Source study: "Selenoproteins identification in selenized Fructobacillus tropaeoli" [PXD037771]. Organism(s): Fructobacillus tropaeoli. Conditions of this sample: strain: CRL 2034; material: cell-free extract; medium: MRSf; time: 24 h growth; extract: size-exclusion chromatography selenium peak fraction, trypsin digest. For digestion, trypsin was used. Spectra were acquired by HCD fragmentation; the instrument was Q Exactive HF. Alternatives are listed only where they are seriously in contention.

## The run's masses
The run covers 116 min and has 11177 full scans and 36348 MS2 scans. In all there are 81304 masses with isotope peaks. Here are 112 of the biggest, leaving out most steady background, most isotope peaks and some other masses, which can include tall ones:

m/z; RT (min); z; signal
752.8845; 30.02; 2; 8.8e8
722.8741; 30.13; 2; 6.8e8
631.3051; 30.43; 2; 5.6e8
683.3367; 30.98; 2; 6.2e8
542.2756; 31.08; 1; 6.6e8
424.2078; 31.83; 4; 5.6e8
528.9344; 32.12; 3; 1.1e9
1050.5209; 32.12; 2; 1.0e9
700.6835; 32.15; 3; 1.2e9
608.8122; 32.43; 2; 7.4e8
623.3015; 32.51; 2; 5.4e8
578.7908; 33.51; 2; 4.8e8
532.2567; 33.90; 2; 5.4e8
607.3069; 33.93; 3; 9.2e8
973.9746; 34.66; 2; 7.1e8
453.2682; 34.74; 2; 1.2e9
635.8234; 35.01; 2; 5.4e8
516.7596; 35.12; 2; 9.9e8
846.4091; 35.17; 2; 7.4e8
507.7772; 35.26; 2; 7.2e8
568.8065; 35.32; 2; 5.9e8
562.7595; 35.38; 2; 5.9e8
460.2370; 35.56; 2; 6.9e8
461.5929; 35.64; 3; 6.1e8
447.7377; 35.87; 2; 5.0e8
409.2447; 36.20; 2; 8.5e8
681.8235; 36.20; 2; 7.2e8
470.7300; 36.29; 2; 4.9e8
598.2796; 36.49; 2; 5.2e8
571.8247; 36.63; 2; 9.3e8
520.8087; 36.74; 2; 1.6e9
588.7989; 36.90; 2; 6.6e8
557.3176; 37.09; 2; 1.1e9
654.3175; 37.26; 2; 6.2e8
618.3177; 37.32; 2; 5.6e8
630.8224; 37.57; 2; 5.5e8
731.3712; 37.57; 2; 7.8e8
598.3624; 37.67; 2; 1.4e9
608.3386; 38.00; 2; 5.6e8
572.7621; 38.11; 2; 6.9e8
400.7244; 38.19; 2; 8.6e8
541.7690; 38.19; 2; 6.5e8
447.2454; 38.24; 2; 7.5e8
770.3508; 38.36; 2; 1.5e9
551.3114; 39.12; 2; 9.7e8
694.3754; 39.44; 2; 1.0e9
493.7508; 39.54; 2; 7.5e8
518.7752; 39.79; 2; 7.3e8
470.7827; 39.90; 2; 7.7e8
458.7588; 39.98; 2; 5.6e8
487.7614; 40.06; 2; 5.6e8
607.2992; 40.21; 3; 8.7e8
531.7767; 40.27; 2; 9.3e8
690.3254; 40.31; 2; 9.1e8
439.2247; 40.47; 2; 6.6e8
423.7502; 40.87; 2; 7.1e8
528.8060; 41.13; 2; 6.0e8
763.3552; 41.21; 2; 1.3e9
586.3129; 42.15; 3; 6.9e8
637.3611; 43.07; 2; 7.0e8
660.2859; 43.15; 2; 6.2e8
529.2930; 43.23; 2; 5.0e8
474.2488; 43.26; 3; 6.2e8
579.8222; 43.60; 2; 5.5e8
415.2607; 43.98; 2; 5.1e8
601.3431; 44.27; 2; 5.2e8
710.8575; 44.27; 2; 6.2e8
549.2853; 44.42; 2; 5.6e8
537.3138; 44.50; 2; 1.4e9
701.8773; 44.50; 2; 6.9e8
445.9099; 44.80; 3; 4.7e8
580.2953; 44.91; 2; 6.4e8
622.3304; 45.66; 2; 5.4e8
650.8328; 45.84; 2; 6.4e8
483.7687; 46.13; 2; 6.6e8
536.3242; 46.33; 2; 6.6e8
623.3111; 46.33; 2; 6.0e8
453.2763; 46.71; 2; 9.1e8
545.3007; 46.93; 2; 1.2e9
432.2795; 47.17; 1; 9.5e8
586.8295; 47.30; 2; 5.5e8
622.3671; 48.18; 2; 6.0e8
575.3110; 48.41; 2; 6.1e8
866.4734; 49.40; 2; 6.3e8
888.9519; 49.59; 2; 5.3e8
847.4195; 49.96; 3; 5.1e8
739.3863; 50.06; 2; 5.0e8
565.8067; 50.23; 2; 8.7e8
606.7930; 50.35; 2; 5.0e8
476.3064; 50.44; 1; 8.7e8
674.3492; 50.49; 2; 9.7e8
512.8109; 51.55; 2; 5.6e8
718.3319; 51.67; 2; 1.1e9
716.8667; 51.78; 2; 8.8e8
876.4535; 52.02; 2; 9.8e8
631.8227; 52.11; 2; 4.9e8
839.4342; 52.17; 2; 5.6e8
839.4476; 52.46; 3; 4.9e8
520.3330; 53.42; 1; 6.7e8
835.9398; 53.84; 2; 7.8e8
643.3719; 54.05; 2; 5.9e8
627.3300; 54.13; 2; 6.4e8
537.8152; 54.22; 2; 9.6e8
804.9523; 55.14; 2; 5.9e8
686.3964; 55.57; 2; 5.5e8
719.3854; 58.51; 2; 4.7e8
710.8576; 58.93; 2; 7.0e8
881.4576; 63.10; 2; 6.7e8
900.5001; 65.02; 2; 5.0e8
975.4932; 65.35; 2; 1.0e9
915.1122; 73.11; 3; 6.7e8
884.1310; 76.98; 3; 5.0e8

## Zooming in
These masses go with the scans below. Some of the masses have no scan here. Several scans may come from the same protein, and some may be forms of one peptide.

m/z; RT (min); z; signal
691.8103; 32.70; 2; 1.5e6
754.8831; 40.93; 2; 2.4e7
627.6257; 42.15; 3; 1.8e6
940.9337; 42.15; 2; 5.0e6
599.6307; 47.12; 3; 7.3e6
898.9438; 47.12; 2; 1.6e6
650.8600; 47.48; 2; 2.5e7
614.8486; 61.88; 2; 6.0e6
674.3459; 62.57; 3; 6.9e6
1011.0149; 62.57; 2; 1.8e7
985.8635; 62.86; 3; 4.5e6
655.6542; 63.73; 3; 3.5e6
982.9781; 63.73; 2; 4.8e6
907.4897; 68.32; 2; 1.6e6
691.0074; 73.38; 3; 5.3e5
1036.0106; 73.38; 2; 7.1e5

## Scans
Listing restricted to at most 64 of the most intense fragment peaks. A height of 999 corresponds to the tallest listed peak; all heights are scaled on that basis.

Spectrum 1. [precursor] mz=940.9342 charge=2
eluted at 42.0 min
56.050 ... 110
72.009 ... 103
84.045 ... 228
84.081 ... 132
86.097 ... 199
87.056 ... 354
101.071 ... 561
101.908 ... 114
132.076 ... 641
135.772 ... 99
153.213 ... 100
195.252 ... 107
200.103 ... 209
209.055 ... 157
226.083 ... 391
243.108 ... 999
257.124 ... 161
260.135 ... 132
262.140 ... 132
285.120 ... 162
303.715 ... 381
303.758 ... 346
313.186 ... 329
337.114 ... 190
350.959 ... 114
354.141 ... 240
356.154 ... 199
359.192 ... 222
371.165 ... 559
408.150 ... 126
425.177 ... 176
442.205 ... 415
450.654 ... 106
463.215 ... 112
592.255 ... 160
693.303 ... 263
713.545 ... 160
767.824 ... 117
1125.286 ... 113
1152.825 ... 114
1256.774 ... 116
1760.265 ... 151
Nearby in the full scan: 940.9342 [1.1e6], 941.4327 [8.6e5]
Fragment ions: y2 262.140, y5 592.255, y6 693.303, b2 243.108, b3 371.165, b4 442.205, b2-NH3 226.083, b3-NH3 354.141, b4-NH3 425.177, a1 87.056, AAN internal 257.124, Q-NH3 immonium 84.045, K-NH3 immonium 84.081, L/I immonium 86.097, Q immonium 101.071
Putative peptide: NQQAANFDVSITNDTDK (fairly confident)
From: SAM-dependent methyltransferase (FTRO_0021910, A0A3F3H9A2)

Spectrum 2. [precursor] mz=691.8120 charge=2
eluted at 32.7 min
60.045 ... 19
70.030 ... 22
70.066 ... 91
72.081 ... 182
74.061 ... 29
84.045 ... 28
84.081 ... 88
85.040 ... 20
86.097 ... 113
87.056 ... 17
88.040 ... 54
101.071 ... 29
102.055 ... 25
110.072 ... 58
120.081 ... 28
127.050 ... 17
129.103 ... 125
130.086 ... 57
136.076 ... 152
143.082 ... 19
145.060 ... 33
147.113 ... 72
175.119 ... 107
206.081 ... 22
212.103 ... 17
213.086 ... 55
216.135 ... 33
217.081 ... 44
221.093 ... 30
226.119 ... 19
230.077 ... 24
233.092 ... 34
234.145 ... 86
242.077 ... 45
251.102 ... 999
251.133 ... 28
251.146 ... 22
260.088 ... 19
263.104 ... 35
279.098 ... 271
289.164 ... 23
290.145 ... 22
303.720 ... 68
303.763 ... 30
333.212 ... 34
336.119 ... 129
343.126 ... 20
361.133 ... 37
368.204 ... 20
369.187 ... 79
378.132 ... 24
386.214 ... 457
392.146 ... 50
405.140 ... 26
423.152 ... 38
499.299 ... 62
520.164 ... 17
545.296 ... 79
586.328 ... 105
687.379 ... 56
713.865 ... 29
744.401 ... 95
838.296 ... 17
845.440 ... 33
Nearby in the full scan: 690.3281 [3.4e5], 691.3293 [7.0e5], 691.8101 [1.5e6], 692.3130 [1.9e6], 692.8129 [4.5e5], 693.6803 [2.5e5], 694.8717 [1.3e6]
Fragment ions: y1 175.119, y2 289.164, y3 386.214, y4 499.299, y5 586.328, y6 687.379, y7 744.401, y8 845.440, b2 279.098, b3 336.119, b4 423.152, y3-H2O 368.204, y3-NH3 369.187, b4-H2O 405.140, b5-H2O 520.164, a1 88.040, a2 251.102, GS-H2O internal 127.050, GS internal 145.060, PN internal 212.103, DT internal 217.081, YG internal 221.093, GSD-H2O internal 242.077, GSD internal 260.088, GSDT internal 361.133, S immonium 60.045, P immonium 70.066, T immonium 74.061, L/I immonium 86.097, N immonium 87.056, Y immonium 136.076
Putative peptide: DYGSDTGTSLPNR (confident)
From: SAM-dependent methyltransferase (FTRO_0021910, A0A3F3H9A2)

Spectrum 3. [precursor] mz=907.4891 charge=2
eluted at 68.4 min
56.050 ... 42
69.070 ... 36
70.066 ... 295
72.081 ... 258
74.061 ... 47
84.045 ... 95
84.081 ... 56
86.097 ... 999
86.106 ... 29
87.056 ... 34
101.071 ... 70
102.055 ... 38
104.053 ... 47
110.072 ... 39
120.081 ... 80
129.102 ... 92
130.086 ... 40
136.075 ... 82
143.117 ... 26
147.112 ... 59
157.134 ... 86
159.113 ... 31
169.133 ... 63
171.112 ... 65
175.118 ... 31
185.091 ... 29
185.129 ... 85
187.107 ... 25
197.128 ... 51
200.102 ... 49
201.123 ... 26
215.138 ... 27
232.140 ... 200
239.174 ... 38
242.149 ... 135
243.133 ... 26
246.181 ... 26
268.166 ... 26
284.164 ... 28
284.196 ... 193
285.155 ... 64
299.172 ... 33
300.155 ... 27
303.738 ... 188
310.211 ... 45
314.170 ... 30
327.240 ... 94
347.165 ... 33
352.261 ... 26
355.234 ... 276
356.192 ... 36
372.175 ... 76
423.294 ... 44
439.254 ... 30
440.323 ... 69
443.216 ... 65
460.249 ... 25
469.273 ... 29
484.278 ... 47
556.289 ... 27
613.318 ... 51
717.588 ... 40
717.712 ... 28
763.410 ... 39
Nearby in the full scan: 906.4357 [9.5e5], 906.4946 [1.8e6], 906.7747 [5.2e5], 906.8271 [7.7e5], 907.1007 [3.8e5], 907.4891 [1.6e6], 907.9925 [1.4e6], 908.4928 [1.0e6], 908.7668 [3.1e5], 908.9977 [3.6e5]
Fragment ions: y1 175.118, y2 232.140, y3 347.165, y4 460.249, y7 763.410, b2 171.112, b3 284.196, b4 355.234, a2 143.117, a4 327.240, IA-CO internal 157.134, IA internal 185.129, IE-CO internal 215.138, GIA internal 242.149, IE internal 243.133, AIE internal 314.170, IEE internal 372.175, AIEE internal 443.216, P immonium 70.066, V immonium 72.081, E-H2O immonium 84.045, L/I immonium 86.097, E immonium 102.055, F immonium 120.081
Putative peptide: LGIAIEELPDGFVIDGR (confident)
From: 3-phosphoshikimate 1-carboxyvinyltransferase (aroA, A0ABM9N036)

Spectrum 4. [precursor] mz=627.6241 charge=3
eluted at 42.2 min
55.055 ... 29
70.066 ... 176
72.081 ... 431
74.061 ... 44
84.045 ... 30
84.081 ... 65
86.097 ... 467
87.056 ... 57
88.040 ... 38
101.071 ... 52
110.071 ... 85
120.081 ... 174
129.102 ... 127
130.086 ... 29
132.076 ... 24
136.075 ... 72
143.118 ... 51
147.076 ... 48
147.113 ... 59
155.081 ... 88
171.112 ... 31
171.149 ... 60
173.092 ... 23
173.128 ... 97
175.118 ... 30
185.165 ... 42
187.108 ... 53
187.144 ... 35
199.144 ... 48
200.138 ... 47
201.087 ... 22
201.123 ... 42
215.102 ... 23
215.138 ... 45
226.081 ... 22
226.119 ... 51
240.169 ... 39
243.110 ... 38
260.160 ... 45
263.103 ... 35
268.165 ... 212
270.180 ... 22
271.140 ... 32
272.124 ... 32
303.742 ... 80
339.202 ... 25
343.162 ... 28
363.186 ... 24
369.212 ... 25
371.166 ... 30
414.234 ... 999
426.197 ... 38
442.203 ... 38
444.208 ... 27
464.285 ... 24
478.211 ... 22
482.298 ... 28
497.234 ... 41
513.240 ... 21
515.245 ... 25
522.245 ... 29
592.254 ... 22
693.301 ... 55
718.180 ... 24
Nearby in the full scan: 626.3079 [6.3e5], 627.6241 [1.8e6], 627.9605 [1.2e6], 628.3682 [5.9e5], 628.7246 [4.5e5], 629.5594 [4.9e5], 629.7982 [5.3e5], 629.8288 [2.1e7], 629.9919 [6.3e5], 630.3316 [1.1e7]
Same neutral mass as scan 1, in a different charge state and at about the same time. Shared peaks include that scan's b2, b3, b4, y5 and y6.
Fragment ions: y1 147.113, y1 2+ 74.061, y3 363.186, y4 478.211, y5 592.254, y6 693.301, b2 243.110, b3 371.166, b4 442.203, b5 513.240, y1-H2O 129.102, y1-NH3 130.086, y3-H2O 2+ 173.092, b2-NH3 226.081, a1 87.056, QAA internal 271.140, ITND internal 444.208, V immonium 72.081, Q-NH3 immonium 84.045, K-NH3 immonium 84.081, L/I immonium 86.097, D immonium 88.040, Q immonium 101.071, F immonium 120.081
Putative peptide: NQQAANFDVSITNDTDK (confident)
From: SAM-dependent methyltransferase (FTRO_0021910, A0A3F3H9A2)

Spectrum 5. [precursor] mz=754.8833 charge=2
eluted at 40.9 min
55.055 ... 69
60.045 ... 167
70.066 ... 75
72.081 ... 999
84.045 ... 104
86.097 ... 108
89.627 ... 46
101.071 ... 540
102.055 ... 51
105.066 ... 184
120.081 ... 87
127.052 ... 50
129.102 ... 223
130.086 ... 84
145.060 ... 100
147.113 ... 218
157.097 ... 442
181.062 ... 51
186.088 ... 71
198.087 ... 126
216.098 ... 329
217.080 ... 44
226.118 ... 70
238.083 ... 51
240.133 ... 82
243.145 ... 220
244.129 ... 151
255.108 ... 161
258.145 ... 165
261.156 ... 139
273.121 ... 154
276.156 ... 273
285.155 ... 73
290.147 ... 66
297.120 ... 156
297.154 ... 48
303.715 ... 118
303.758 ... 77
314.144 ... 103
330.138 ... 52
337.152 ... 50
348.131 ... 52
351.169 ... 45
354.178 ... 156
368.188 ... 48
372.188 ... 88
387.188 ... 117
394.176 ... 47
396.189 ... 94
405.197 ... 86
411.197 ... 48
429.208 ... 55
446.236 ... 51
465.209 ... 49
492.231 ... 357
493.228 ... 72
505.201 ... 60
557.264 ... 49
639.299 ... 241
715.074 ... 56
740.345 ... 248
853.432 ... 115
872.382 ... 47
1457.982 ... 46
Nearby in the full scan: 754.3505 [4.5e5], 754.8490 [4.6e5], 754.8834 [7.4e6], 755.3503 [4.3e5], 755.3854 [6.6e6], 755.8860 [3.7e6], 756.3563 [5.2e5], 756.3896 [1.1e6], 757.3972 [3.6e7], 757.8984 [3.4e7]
Fragment ions: y1 147.113, y2 276.156, y3 405.197, y4 492.231, y5 639.299, y6 740.345, y7 853.432, b2 157.097, b3 244.129, b4 372.188, b5 429.208, b6 557.264, y1-NH3 130.086, y2-H2O 258.145, y3-H2O 387.188, b3-H2O 226.118, b4-H2O 354.178, b5-H2O 411.197, a2 129.102, GS-H2O internal 127.052, GS internal 145.060, QG internal 186.088, SQ-H2O internal 198.087, SQ internal 216.098, SE internal 217.080, GSQ-H2O internal 255.108, GSQ internal 273.121, GQV internal 285.155, QGQ internal 314.144, S immonium 60.045, V immonium 72.081, E-H2O immonium 84.045, L/I immonium 86.097, Q immonium 101.071, E immonium 102.055, F immonium 120.081
Putative peptide: VGSQGQVLTFSEEK (confident)
From: SAM-dependent methyltransferase (FTRO_0021910, A0A3F3H9A2)

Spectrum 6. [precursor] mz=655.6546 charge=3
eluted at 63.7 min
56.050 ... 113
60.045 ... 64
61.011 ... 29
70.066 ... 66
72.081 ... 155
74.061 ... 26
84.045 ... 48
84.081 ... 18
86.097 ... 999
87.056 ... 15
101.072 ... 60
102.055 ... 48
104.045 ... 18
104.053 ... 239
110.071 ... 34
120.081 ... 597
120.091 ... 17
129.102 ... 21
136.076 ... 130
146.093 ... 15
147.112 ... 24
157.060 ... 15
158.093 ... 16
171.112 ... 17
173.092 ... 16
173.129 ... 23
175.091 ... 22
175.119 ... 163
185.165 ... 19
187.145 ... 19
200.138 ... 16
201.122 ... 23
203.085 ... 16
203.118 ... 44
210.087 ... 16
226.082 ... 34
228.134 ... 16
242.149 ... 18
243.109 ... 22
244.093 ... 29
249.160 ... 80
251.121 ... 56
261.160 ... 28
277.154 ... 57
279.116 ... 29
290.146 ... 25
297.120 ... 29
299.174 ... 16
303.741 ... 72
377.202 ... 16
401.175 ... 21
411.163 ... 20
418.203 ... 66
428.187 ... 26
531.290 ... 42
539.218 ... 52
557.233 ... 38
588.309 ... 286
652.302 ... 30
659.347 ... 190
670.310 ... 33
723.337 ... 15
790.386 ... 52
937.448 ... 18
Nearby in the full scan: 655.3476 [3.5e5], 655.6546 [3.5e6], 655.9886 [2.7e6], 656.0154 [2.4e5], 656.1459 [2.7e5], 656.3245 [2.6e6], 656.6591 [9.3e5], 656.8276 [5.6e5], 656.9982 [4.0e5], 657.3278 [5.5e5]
Fragment ions: y1 175.119, y2 290.146, y3 418.203, y4 531.290, y5 588.309, y6 659.347, y7 790.386, y8 937.448, b2 244.093, b5 557.233, b6 670.310, y1-NH3 158.093, y3-NH3 401.175, b2-H2O 226.082, b3-H2O 297.120, b4-H2O 411.163, b5-H2O 539.218, b6-H2O 652.302, b7-H2O 723.337, a1 102.055, GL internal 171.112, SL-CO internal 173.129, MA-CO internal 175.091, SL internal 201.122, MA internal 203.085, QI internal 242.149, NQ internal 243.109, FM-CO internal 251.121, LF internal 261.160, FM internal 279.116, GLQ internal 299.174, NANQ internal 428.187, S immonium 60.045, E-H2O immonium 84.045, L/I immonium 86.097, N immonium 87.056, Q immonium 101.072, M immonium 104.053, F immonium 120.081
Putative peptide: ENANQIASSLFMAGLQDR (confident)
From: SAM-dependent methyltransferase (FTRO_0021910, A0A3F3H9A2)

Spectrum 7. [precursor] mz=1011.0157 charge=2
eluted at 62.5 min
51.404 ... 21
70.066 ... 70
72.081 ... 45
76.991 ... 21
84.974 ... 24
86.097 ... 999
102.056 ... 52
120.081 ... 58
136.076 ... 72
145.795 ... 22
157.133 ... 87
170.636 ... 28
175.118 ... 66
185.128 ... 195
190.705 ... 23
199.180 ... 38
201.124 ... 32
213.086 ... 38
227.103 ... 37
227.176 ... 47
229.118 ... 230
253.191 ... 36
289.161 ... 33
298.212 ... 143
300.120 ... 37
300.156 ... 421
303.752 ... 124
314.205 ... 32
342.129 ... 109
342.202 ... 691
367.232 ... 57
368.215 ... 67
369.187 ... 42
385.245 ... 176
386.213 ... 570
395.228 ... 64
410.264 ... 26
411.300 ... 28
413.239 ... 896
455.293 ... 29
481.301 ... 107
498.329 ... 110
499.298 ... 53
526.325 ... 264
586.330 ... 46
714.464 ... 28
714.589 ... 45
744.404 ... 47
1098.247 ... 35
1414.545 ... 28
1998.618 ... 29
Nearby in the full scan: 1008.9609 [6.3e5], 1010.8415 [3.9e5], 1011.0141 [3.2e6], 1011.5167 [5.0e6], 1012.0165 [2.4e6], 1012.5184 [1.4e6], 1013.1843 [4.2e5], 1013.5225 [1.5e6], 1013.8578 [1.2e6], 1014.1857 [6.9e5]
Compared with scan 2, this peptide measures about 638.41 Da heavier. Shared peaks include scan 2's y1, y2, y3, y4, y5 and y7.
Fragment ions: y1 175.118, y2 289.161, y3 386.213, y4 499.298, y5 586.330, y7 744.404, b2 229.118, b3 342.202, b4 413.239, b5 526.325, y3-NH3 369.187, b4-H2O 395.228, a2 201.124, a3 314.205, a4 385.245, a5 498.329, LA-CO internal 157.133, LA internal 185.128, IL-CO internal 199.180, IL internal 227.176, LAI internal 298.212, DLA internal 300.156, P immonium 70.066, L/I immonium 86.097, Y immonium 136.076
Putative peptide: LDLAILDYGSDTGTSLPNR (confident)
From: SAM-dependent methyltransferase (FTRO_0021910, A0A3F3H9A2)

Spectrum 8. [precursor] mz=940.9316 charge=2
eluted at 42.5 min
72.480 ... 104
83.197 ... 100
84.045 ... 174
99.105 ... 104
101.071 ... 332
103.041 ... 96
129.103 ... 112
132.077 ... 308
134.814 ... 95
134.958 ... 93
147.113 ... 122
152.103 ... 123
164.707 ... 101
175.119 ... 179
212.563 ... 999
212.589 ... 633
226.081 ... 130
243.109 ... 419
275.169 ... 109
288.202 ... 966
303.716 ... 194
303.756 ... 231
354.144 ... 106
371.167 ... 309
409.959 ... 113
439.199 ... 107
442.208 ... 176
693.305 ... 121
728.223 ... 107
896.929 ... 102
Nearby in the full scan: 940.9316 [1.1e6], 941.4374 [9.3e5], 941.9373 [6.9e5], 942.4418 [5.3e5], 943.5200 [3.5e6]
The same neutral mass as scan 4, in a different charge state and at about the same time. The peaks in common include scan 4's b2, b3, b4, y1 and y6.
Fragment ions: y1 147.113, y6 693.305, b2 243.109, b3 371.167, b4 442.208, y1-H2O 129.103, b2-NH3 226.081, b3-NH3 354.144, Q-NH3 immonium 84.045, Q immonium 101.071
Putative peptide: NQQAANFDVSITNDTDK (fairly confident)
From: SAM-dependent methyltransferase (FTRO_0021910, A0A3F3H9A2)

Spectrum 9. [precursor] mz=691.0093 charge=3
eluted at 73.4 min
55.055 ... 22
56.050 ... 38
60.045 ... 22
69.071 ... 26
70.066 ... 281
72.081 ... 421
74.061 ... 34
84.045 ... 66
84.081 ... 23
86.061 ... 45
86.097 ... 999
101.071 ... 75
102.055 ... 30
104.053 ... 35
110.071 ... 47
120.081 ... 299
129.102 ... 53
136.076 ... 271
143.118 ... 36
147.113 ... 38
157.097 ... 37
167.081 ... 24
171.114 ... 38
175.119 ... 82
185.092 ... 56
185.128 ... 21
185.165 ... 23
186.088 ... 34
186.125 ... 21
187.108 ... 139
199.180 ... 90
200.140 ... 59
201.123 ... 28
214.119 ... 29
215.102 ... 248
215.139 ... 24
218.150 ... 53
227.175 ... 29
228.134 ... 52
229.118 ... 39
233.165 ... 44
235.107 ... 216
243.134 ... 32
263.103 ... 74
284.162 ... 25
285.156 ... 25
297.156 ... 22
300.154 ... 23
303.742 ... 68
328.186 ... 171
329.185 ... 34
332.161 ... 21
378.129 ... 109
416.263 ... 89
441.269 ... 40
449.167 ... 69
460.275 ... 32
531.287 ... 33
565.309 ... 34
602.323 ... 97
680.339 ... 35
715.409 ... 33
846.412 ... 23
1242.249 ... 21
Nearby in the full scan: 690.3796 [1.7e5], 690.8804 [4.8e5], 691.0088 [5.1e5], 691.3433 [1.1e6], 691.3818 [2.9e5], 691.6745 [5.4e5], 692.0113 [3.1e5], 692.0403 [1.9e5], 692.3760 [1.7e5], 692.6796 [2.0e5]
Fragment ions: y1 175.119, y3 416.263, y4 531.287, y5 602.323, y6 715.409, b2 263.103, b3 378.129, b4 449.167, a2 235.107, AV-CO internal 143.118, PS-CO internal 157.097, PS-H2O internal 167.081, AV internal 171.114, PS internal 185.092, LA internal 185.128, VN-CO internal 186.125, NI-CO internal 200.140, IS internal 201.123, VN internal 214.119, NI internal 228.134, DL internal 229.118, AVN internal 285.156, LAD internal 300.154, PSF internal 332.161, S immonium 60.045, P immonium 70.066, V immonium 72.081, Q-NH3 immonium 84.045, L/I immonium 86.097, Q immonium 101.071, F immonium 120.081, Y immonium 136.076
Putative peptide: DFDAVNISYPSFLADLQR (fairly confident)
From: 3-phosphoshikimate 1-carboxyvinyltransferase (aroA, A0ABM9N036)
Further peaks fit a co-eluting peptide: DVLLFIDNIYR, charge 2, m/z 690.88; its peaks: b2 215.102, b3 328.186, b4 441.269, y4 565.309, y5 680.339

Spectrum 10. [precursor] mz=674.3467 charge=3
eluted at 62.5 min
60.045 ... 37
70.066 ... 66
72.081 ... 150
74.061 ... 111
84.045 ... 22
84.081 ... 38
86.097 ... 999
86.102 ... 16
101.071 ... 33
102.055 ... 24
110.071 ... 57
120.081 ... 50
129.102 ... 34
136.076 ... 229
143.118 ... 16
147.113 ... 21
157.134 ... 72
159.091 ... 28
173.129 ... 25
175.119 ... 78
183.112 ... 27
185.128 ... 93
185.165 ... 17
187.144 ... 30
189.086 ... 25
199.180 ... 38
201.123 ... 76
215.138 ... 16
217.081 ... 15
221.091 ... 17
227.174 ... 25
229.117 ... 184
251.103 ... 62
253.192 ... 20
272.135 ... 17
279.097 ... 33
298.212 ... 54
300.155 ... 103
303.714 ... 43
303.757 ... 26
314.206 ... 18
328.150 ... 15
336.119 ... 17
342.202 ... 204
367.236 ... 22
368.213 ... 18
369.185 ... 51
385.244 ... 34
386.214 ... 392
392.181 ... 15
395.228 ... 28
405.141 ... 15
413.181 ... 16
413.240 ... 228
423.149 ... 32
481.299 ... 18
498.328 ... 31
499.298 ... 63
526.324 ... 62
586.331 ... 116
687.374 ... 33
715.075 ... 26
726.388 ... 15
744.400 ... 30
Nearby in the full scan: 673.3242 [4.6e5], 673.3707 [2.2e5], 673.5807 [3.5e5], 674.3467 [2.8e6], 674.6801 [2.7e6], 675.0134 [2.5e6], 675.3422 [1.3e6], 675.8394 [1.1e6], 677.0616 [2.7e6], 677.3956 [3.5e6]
Same neutral mass as scan 7, at another charge and at about the same time. Recurring here: scan 7's b3, b4, b5, y1, y3, y4, y5 and y7.
Fragment ions: y1 175.119, y3 386.214, y4 499.298, y5 586.331, y6 687.374, y7 744.400, b2 229.117, b3 342.202, b4 413.240, b5 526.324, y2-NH3 272.135, y3-NH3 369.185, y7-H2O 726.388, b4-H2O 395.228, a2 201.123, a3 314.206, a4 385.244, a5 498.328, LA-CO internal 157.134, LA internal 185.128, TS internal 189.086, IL-CO internal 199.180, DT internal 217.081, YG internal 221.091, IL internal 227.174, DY-CO internal 251.103, DY internal 279.097, LAI internal 298.212, DLA internal 300.155, DYG internal 336.119, LDY internal 392.181, DYGS internal 423.149, S immonium 60.045, P immonium 70.066, T immonium 74.061, L/I immonium 86.097, Y immonium 136.076
Putative peptide: LDLAILDYGSDTGTSLPNR (confident)
From: SAM-dependent methyltransferase (FTRO_0021910, A0A3F3H9A2)

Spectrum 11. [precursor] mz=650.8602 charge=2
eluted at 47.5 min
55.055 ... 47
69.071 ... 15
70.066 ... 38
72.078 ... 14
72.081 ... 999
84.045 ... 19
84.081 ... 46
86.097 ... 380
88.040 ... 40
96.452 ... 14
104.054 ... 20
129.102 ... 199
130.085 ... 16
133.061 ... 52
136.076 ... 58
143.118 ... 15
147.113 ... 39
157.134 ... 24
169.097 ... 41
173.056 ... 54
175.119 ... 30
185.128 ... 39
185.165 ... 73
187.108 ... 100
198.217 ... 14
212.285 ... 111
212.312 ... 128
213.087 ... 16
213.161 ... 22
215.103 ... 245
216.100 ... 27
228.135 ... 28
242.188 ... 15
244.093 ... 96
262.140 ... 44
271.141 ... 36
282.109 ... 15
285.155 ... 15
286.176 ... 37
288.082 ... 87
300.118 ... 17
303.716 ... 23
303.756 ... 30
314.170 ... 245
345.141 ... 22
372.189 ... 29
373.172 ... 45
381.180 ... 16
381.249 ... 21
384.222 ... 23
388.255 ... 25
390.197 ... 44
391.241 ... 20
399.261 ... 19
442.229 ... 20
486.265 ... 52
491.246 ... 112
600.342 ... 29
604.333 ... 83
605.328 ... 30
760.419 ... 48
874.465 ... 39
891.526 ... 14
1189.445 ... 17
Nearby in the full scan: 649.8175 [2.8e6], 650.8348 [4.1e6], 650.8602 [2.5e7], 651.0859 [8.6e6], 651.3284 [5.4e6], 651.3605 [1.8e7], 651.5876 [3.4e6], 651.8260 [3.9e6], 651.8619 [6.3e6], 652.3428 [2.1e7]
Fragment ions: y1 147.113, y2 262.140, y3 390.197, y4 491.246, y5 604.333, y7 760.419, y8 874.465, b2 215.103, b3 314.170, y1-H2O 129.102, y1-NH3 130.085, y3-H2O 372.189, y3-NH3 373.172, a2 187.108, a3 286.176, VI-CO internal 185.165, VI internal 213.161, IN internal 228.135, QD internal 244.093, NGV internal 271.141, ING internal 285.155, TQD internal 345.141, VING internal 384.222, DVIN internal 442.229, V immonium 72.081, Q-NH3 immonium 84.045, K-NH3 immonium 84.081, L/I immonium 86.097, D immonium 88.040
Putative peptide: VDVINGVLTQDK (confident)
From: SAM-dependent methyltransferase (FTRO_0021910, A0A3F3H9A2)

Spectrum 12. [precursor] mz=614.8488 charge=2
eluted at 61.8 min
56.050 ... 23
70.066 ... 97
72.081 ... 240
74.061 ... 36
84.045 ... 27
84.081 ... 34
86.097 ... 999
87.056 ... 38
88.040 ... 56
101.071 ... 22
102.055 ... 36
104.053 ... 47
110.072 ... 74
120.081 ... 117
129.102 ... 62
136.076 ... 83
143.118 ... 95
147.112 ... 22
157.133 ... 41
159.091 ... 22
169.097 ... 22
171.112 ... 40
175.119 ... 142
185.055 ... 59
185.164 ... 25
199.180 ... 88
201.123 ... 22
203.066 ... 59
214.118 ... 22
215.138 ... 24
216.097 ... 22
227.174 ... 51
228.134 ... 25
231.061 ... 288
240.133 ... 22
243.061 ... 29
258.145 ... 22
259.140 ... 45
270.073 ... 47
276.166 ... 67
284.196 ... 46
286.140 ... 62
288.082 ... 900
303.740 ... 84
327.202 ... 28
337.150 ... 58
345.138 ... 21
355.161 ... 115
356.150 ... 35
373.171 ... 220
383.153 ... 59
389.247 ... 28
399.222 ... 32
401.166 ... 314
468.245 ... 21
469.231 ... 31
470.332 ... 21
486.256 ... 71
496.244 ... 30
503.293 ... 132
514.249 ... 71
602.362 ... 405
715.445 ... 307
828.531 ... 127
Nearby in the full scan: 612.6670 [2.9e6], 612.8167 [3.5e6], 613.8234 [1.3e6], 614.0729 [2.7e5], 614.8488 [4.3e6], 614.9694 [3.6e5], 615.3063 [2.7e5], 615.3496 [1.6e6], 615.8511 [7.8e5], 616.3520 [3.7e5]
Fragment ions: y1 175.119, y2 276.166, y3 389.247, y4 503.293, y5 602.362, y6 715.445, y7 828.531, b2 231.061, b3 288.082, b4 401.166, b5 514.249, y2-NH3 259.140, b3-H2O 270.073, b4-H2O 383.153, b5-H2O 496.244, a1 88.040, a2 203.066, a4 373.171, a5 486.256, GL-CO internal 143.118, GL internal 171.112, LL-CO internal 199.180, VN internal 214.118, LT internal 215.138, LL internal 227.174, NL internal 228.134, GLL internal 284.196, DGL internal 286.140, IVN internal 327.202, DGLL internal 399.222, V immonium 72.081, T immonium 74.061, L/I immonium 86.097, N immonium 87.056
Putative peptide: DDGLLIVNLTR (confident)
From: SAM-dependent methyltransferase (FTRO_0021910, A0A3F3H9A2)

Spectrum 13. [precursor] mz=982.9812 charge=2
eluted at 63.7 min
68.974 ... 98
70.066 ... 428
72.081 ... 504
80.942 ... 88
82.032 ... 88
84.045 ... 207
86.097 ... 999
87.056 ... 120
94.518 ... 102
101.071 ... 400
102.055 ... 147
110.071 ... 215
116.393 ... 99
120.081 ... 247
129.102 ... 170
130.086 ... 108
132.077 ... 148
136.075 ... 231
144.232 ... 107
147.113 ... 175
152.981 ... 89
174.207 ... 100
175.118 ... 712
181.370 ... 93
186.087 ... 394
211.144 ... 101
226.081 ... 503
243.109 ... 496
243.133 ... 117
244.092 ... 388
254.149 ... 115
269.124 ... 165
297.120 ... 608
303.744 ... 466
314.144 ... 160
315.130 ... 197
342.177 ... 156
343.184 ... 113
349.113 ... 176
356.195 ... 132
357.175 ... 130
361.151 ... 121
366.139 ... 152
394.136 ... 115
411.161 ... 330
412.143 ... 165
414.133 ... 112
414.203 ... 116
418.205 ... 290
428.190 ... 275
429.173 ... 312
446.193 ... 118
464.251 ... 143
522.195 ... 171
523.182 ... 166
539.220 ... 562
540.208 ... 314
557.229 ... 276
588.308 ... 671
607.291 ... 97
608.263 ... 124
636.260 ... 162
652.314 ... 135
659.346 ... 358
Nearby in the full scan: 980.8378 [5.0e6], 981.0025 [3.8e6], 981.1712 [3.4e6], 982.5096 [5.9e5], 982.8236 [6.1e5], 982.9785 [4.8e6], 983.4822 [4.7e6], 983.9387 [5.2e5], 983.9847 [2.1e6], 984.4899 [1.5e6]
The same neutral mass as scan 6, in a different charge state and at about the same time. Recurring here: scan 6's b2, b5, y1, y3, y5 and y6.
Fragment ions: y1 175.118, y3 418.205, y5 588.308, y6 659.346, b2 244.092, b3 315.130, b4 429.173, b5 557.229, b2-H2O 226.081, b3-H2O 297.120, b4-H2O 411.161, b4-NH3 412.143, b5-H2O 539.220, b5-NH3 540.208, a1 102.055, NA internal 186.087, NQ internal 243.109, ANQ internal 314.144, NQI internal 356.195, LQD internal 357.175, NANQ internal 428.190, E-H2O immonium 84.045, L/I immonium 86.097, N immonium 87.056, Q immonium 101.071, F immonium 120.081
Putative peptide: ENANQIASSLFMAGLQDR (fairly confident)
From: SAM-dependent methyltransferase (FTRO_0021910, A0A3F3H9A2)

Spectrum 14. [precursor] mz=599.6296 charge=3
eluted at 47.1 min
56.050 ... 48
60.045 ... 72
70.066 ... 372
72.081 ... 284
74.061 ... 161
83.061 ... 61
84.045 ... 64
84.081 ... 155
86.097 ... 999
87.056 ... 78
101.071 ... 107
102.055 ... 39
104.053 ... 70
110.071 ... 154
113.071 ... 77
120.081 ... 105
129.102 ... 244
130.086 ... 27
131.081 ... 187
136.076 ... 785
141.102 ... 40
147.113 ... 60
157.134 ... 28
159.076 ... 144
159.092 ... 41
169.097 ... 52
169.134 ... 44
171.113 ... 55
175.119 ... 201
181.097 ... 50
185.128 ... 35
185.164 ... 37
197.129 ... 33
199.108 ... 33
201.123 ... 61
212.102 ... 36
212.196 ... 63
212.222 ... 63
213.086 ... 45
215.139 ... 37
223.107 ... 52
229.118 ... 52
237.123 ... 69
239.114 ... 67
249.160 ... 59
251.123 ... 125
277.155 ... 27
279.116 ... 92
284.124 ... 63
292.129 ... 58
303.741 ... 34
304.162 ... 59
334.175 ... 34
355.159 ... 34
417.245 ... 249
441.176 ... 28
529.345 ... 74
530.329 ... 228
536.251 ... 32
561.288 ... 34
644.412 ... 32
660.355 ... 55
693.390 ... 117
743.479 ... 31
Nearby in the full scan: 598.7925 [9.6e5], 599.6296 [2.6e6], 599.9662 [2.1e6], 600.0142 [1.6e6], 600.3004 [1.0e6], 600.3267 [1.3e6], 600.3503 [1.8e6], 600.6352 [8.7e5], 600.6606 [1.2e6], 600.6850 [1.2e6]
Fragment ions: y1 175.119, y2 304.162, y3 417.245, y4 530.329, y5 693.390, b2 159.076, a2 131.081, LT-H2O internal 197.129, DL-CO internal 201.123, LT internal 215.139, DL internal 229.118, TH internal 239.114, YL-CO internal 249.160, YL internal 277.155, YQ internal 292.129, S immonium 60.045, T immonium 74.061, E-H2O immonium 84.045, L/I immonium 86.097, Q immonium 101.071, E immonium 102.055, H immonium 110.071, Y immonium 136.076
Putative peptide: ASYQTHSDLTYLIER (fairly confident)
From: SAM-dependent methyltransferase (FTRO_0021910, A0A3F3H9A2)
Further peaks fit a co-eluting peptide: APDAVVVVATVR, charge 2, m/z 598.85; its peaks: b2 169.097, b3 284.124, b4 355.159, y6 644.412, y7 743.479

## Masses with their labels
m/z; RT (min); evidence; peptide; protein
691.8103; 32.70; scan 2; DYGSDTGTSLPNR; SAM-dependent methyltransferase (A0A3F3H9A2)
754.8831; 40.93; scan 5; VGSQGQVLTFSEEK; SAM-dependent methyltransferase (A0A3F3H9A2)
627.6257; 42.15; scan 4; NQQAANFDVSITNDTDK; SAM-dependent methyltransferase (A0A3F3H9A2)
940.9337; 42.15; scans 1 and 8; NQQAANFDVSITNDTDK; SAM-dependent methyltransferase (A0A3F3H9A2)
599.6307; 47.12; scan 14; ASYQTHSDLTYLIER; SAM-dependent methyltransferase (A0A3F3H9A2)
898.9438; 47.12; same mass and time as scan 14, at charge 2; ASYQTHSDLTYLIER; SAM-dependent methyltransferase (A0A3F3H9A2)
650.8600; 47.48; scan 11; VDVINGVLTQDK; SAM-dependent methyltransferase (A0A3F3H9A2)
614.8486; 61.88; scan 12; DDGLLIVNLTR; SAM-dependent methyltransferase (A0A3F3H9A2)
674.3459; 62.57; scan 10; LDLAILDYGSDTGTSLPNR; SAM-dependent methyltransferase (A0A3F3H9A2)
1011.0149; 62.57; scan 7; LDLAILDYGSDTGTSLPNR; SAM-dependent methyltransferase (A0A3F3H9A2)
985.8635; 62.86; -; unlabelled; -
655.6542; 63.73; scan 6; ENANQIASSLFMAGLQDR; SAM-dependent methyltransferase (A0A3F3H9A2)
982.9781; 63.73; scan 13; ENANQIASSLFMAGLQDR; SAM-dependent methyltransferase (A0A3F3H9A2)
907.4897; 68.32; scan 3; LGIAIEELPDGFVIDGR; aroA
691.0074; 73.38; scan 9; DFDAVNISYPSFLADLQR; aroA
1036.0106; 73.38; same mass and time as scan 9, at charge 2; DFDAVNISYPSFLADLQR; aroA

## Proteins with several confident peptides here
- Scans 1, 2, 4, 5, 6, 7, 8, 10, 11, 12, 13 and 14: 8 peptides of SAM-dependent methyltransferase (FTRO_0021910, A0A3F3H9A2). These scans cover residues 41-84, 95-113 and 129-171 of its 174 residues.
- Scans 3 and 9: 2 peptides of 3-phosphoshikimate 1-carboxyvinyltransferase (aroA, A0ABM9N036). These scans cover residues 355-371 and 408-425 of its 428 residues.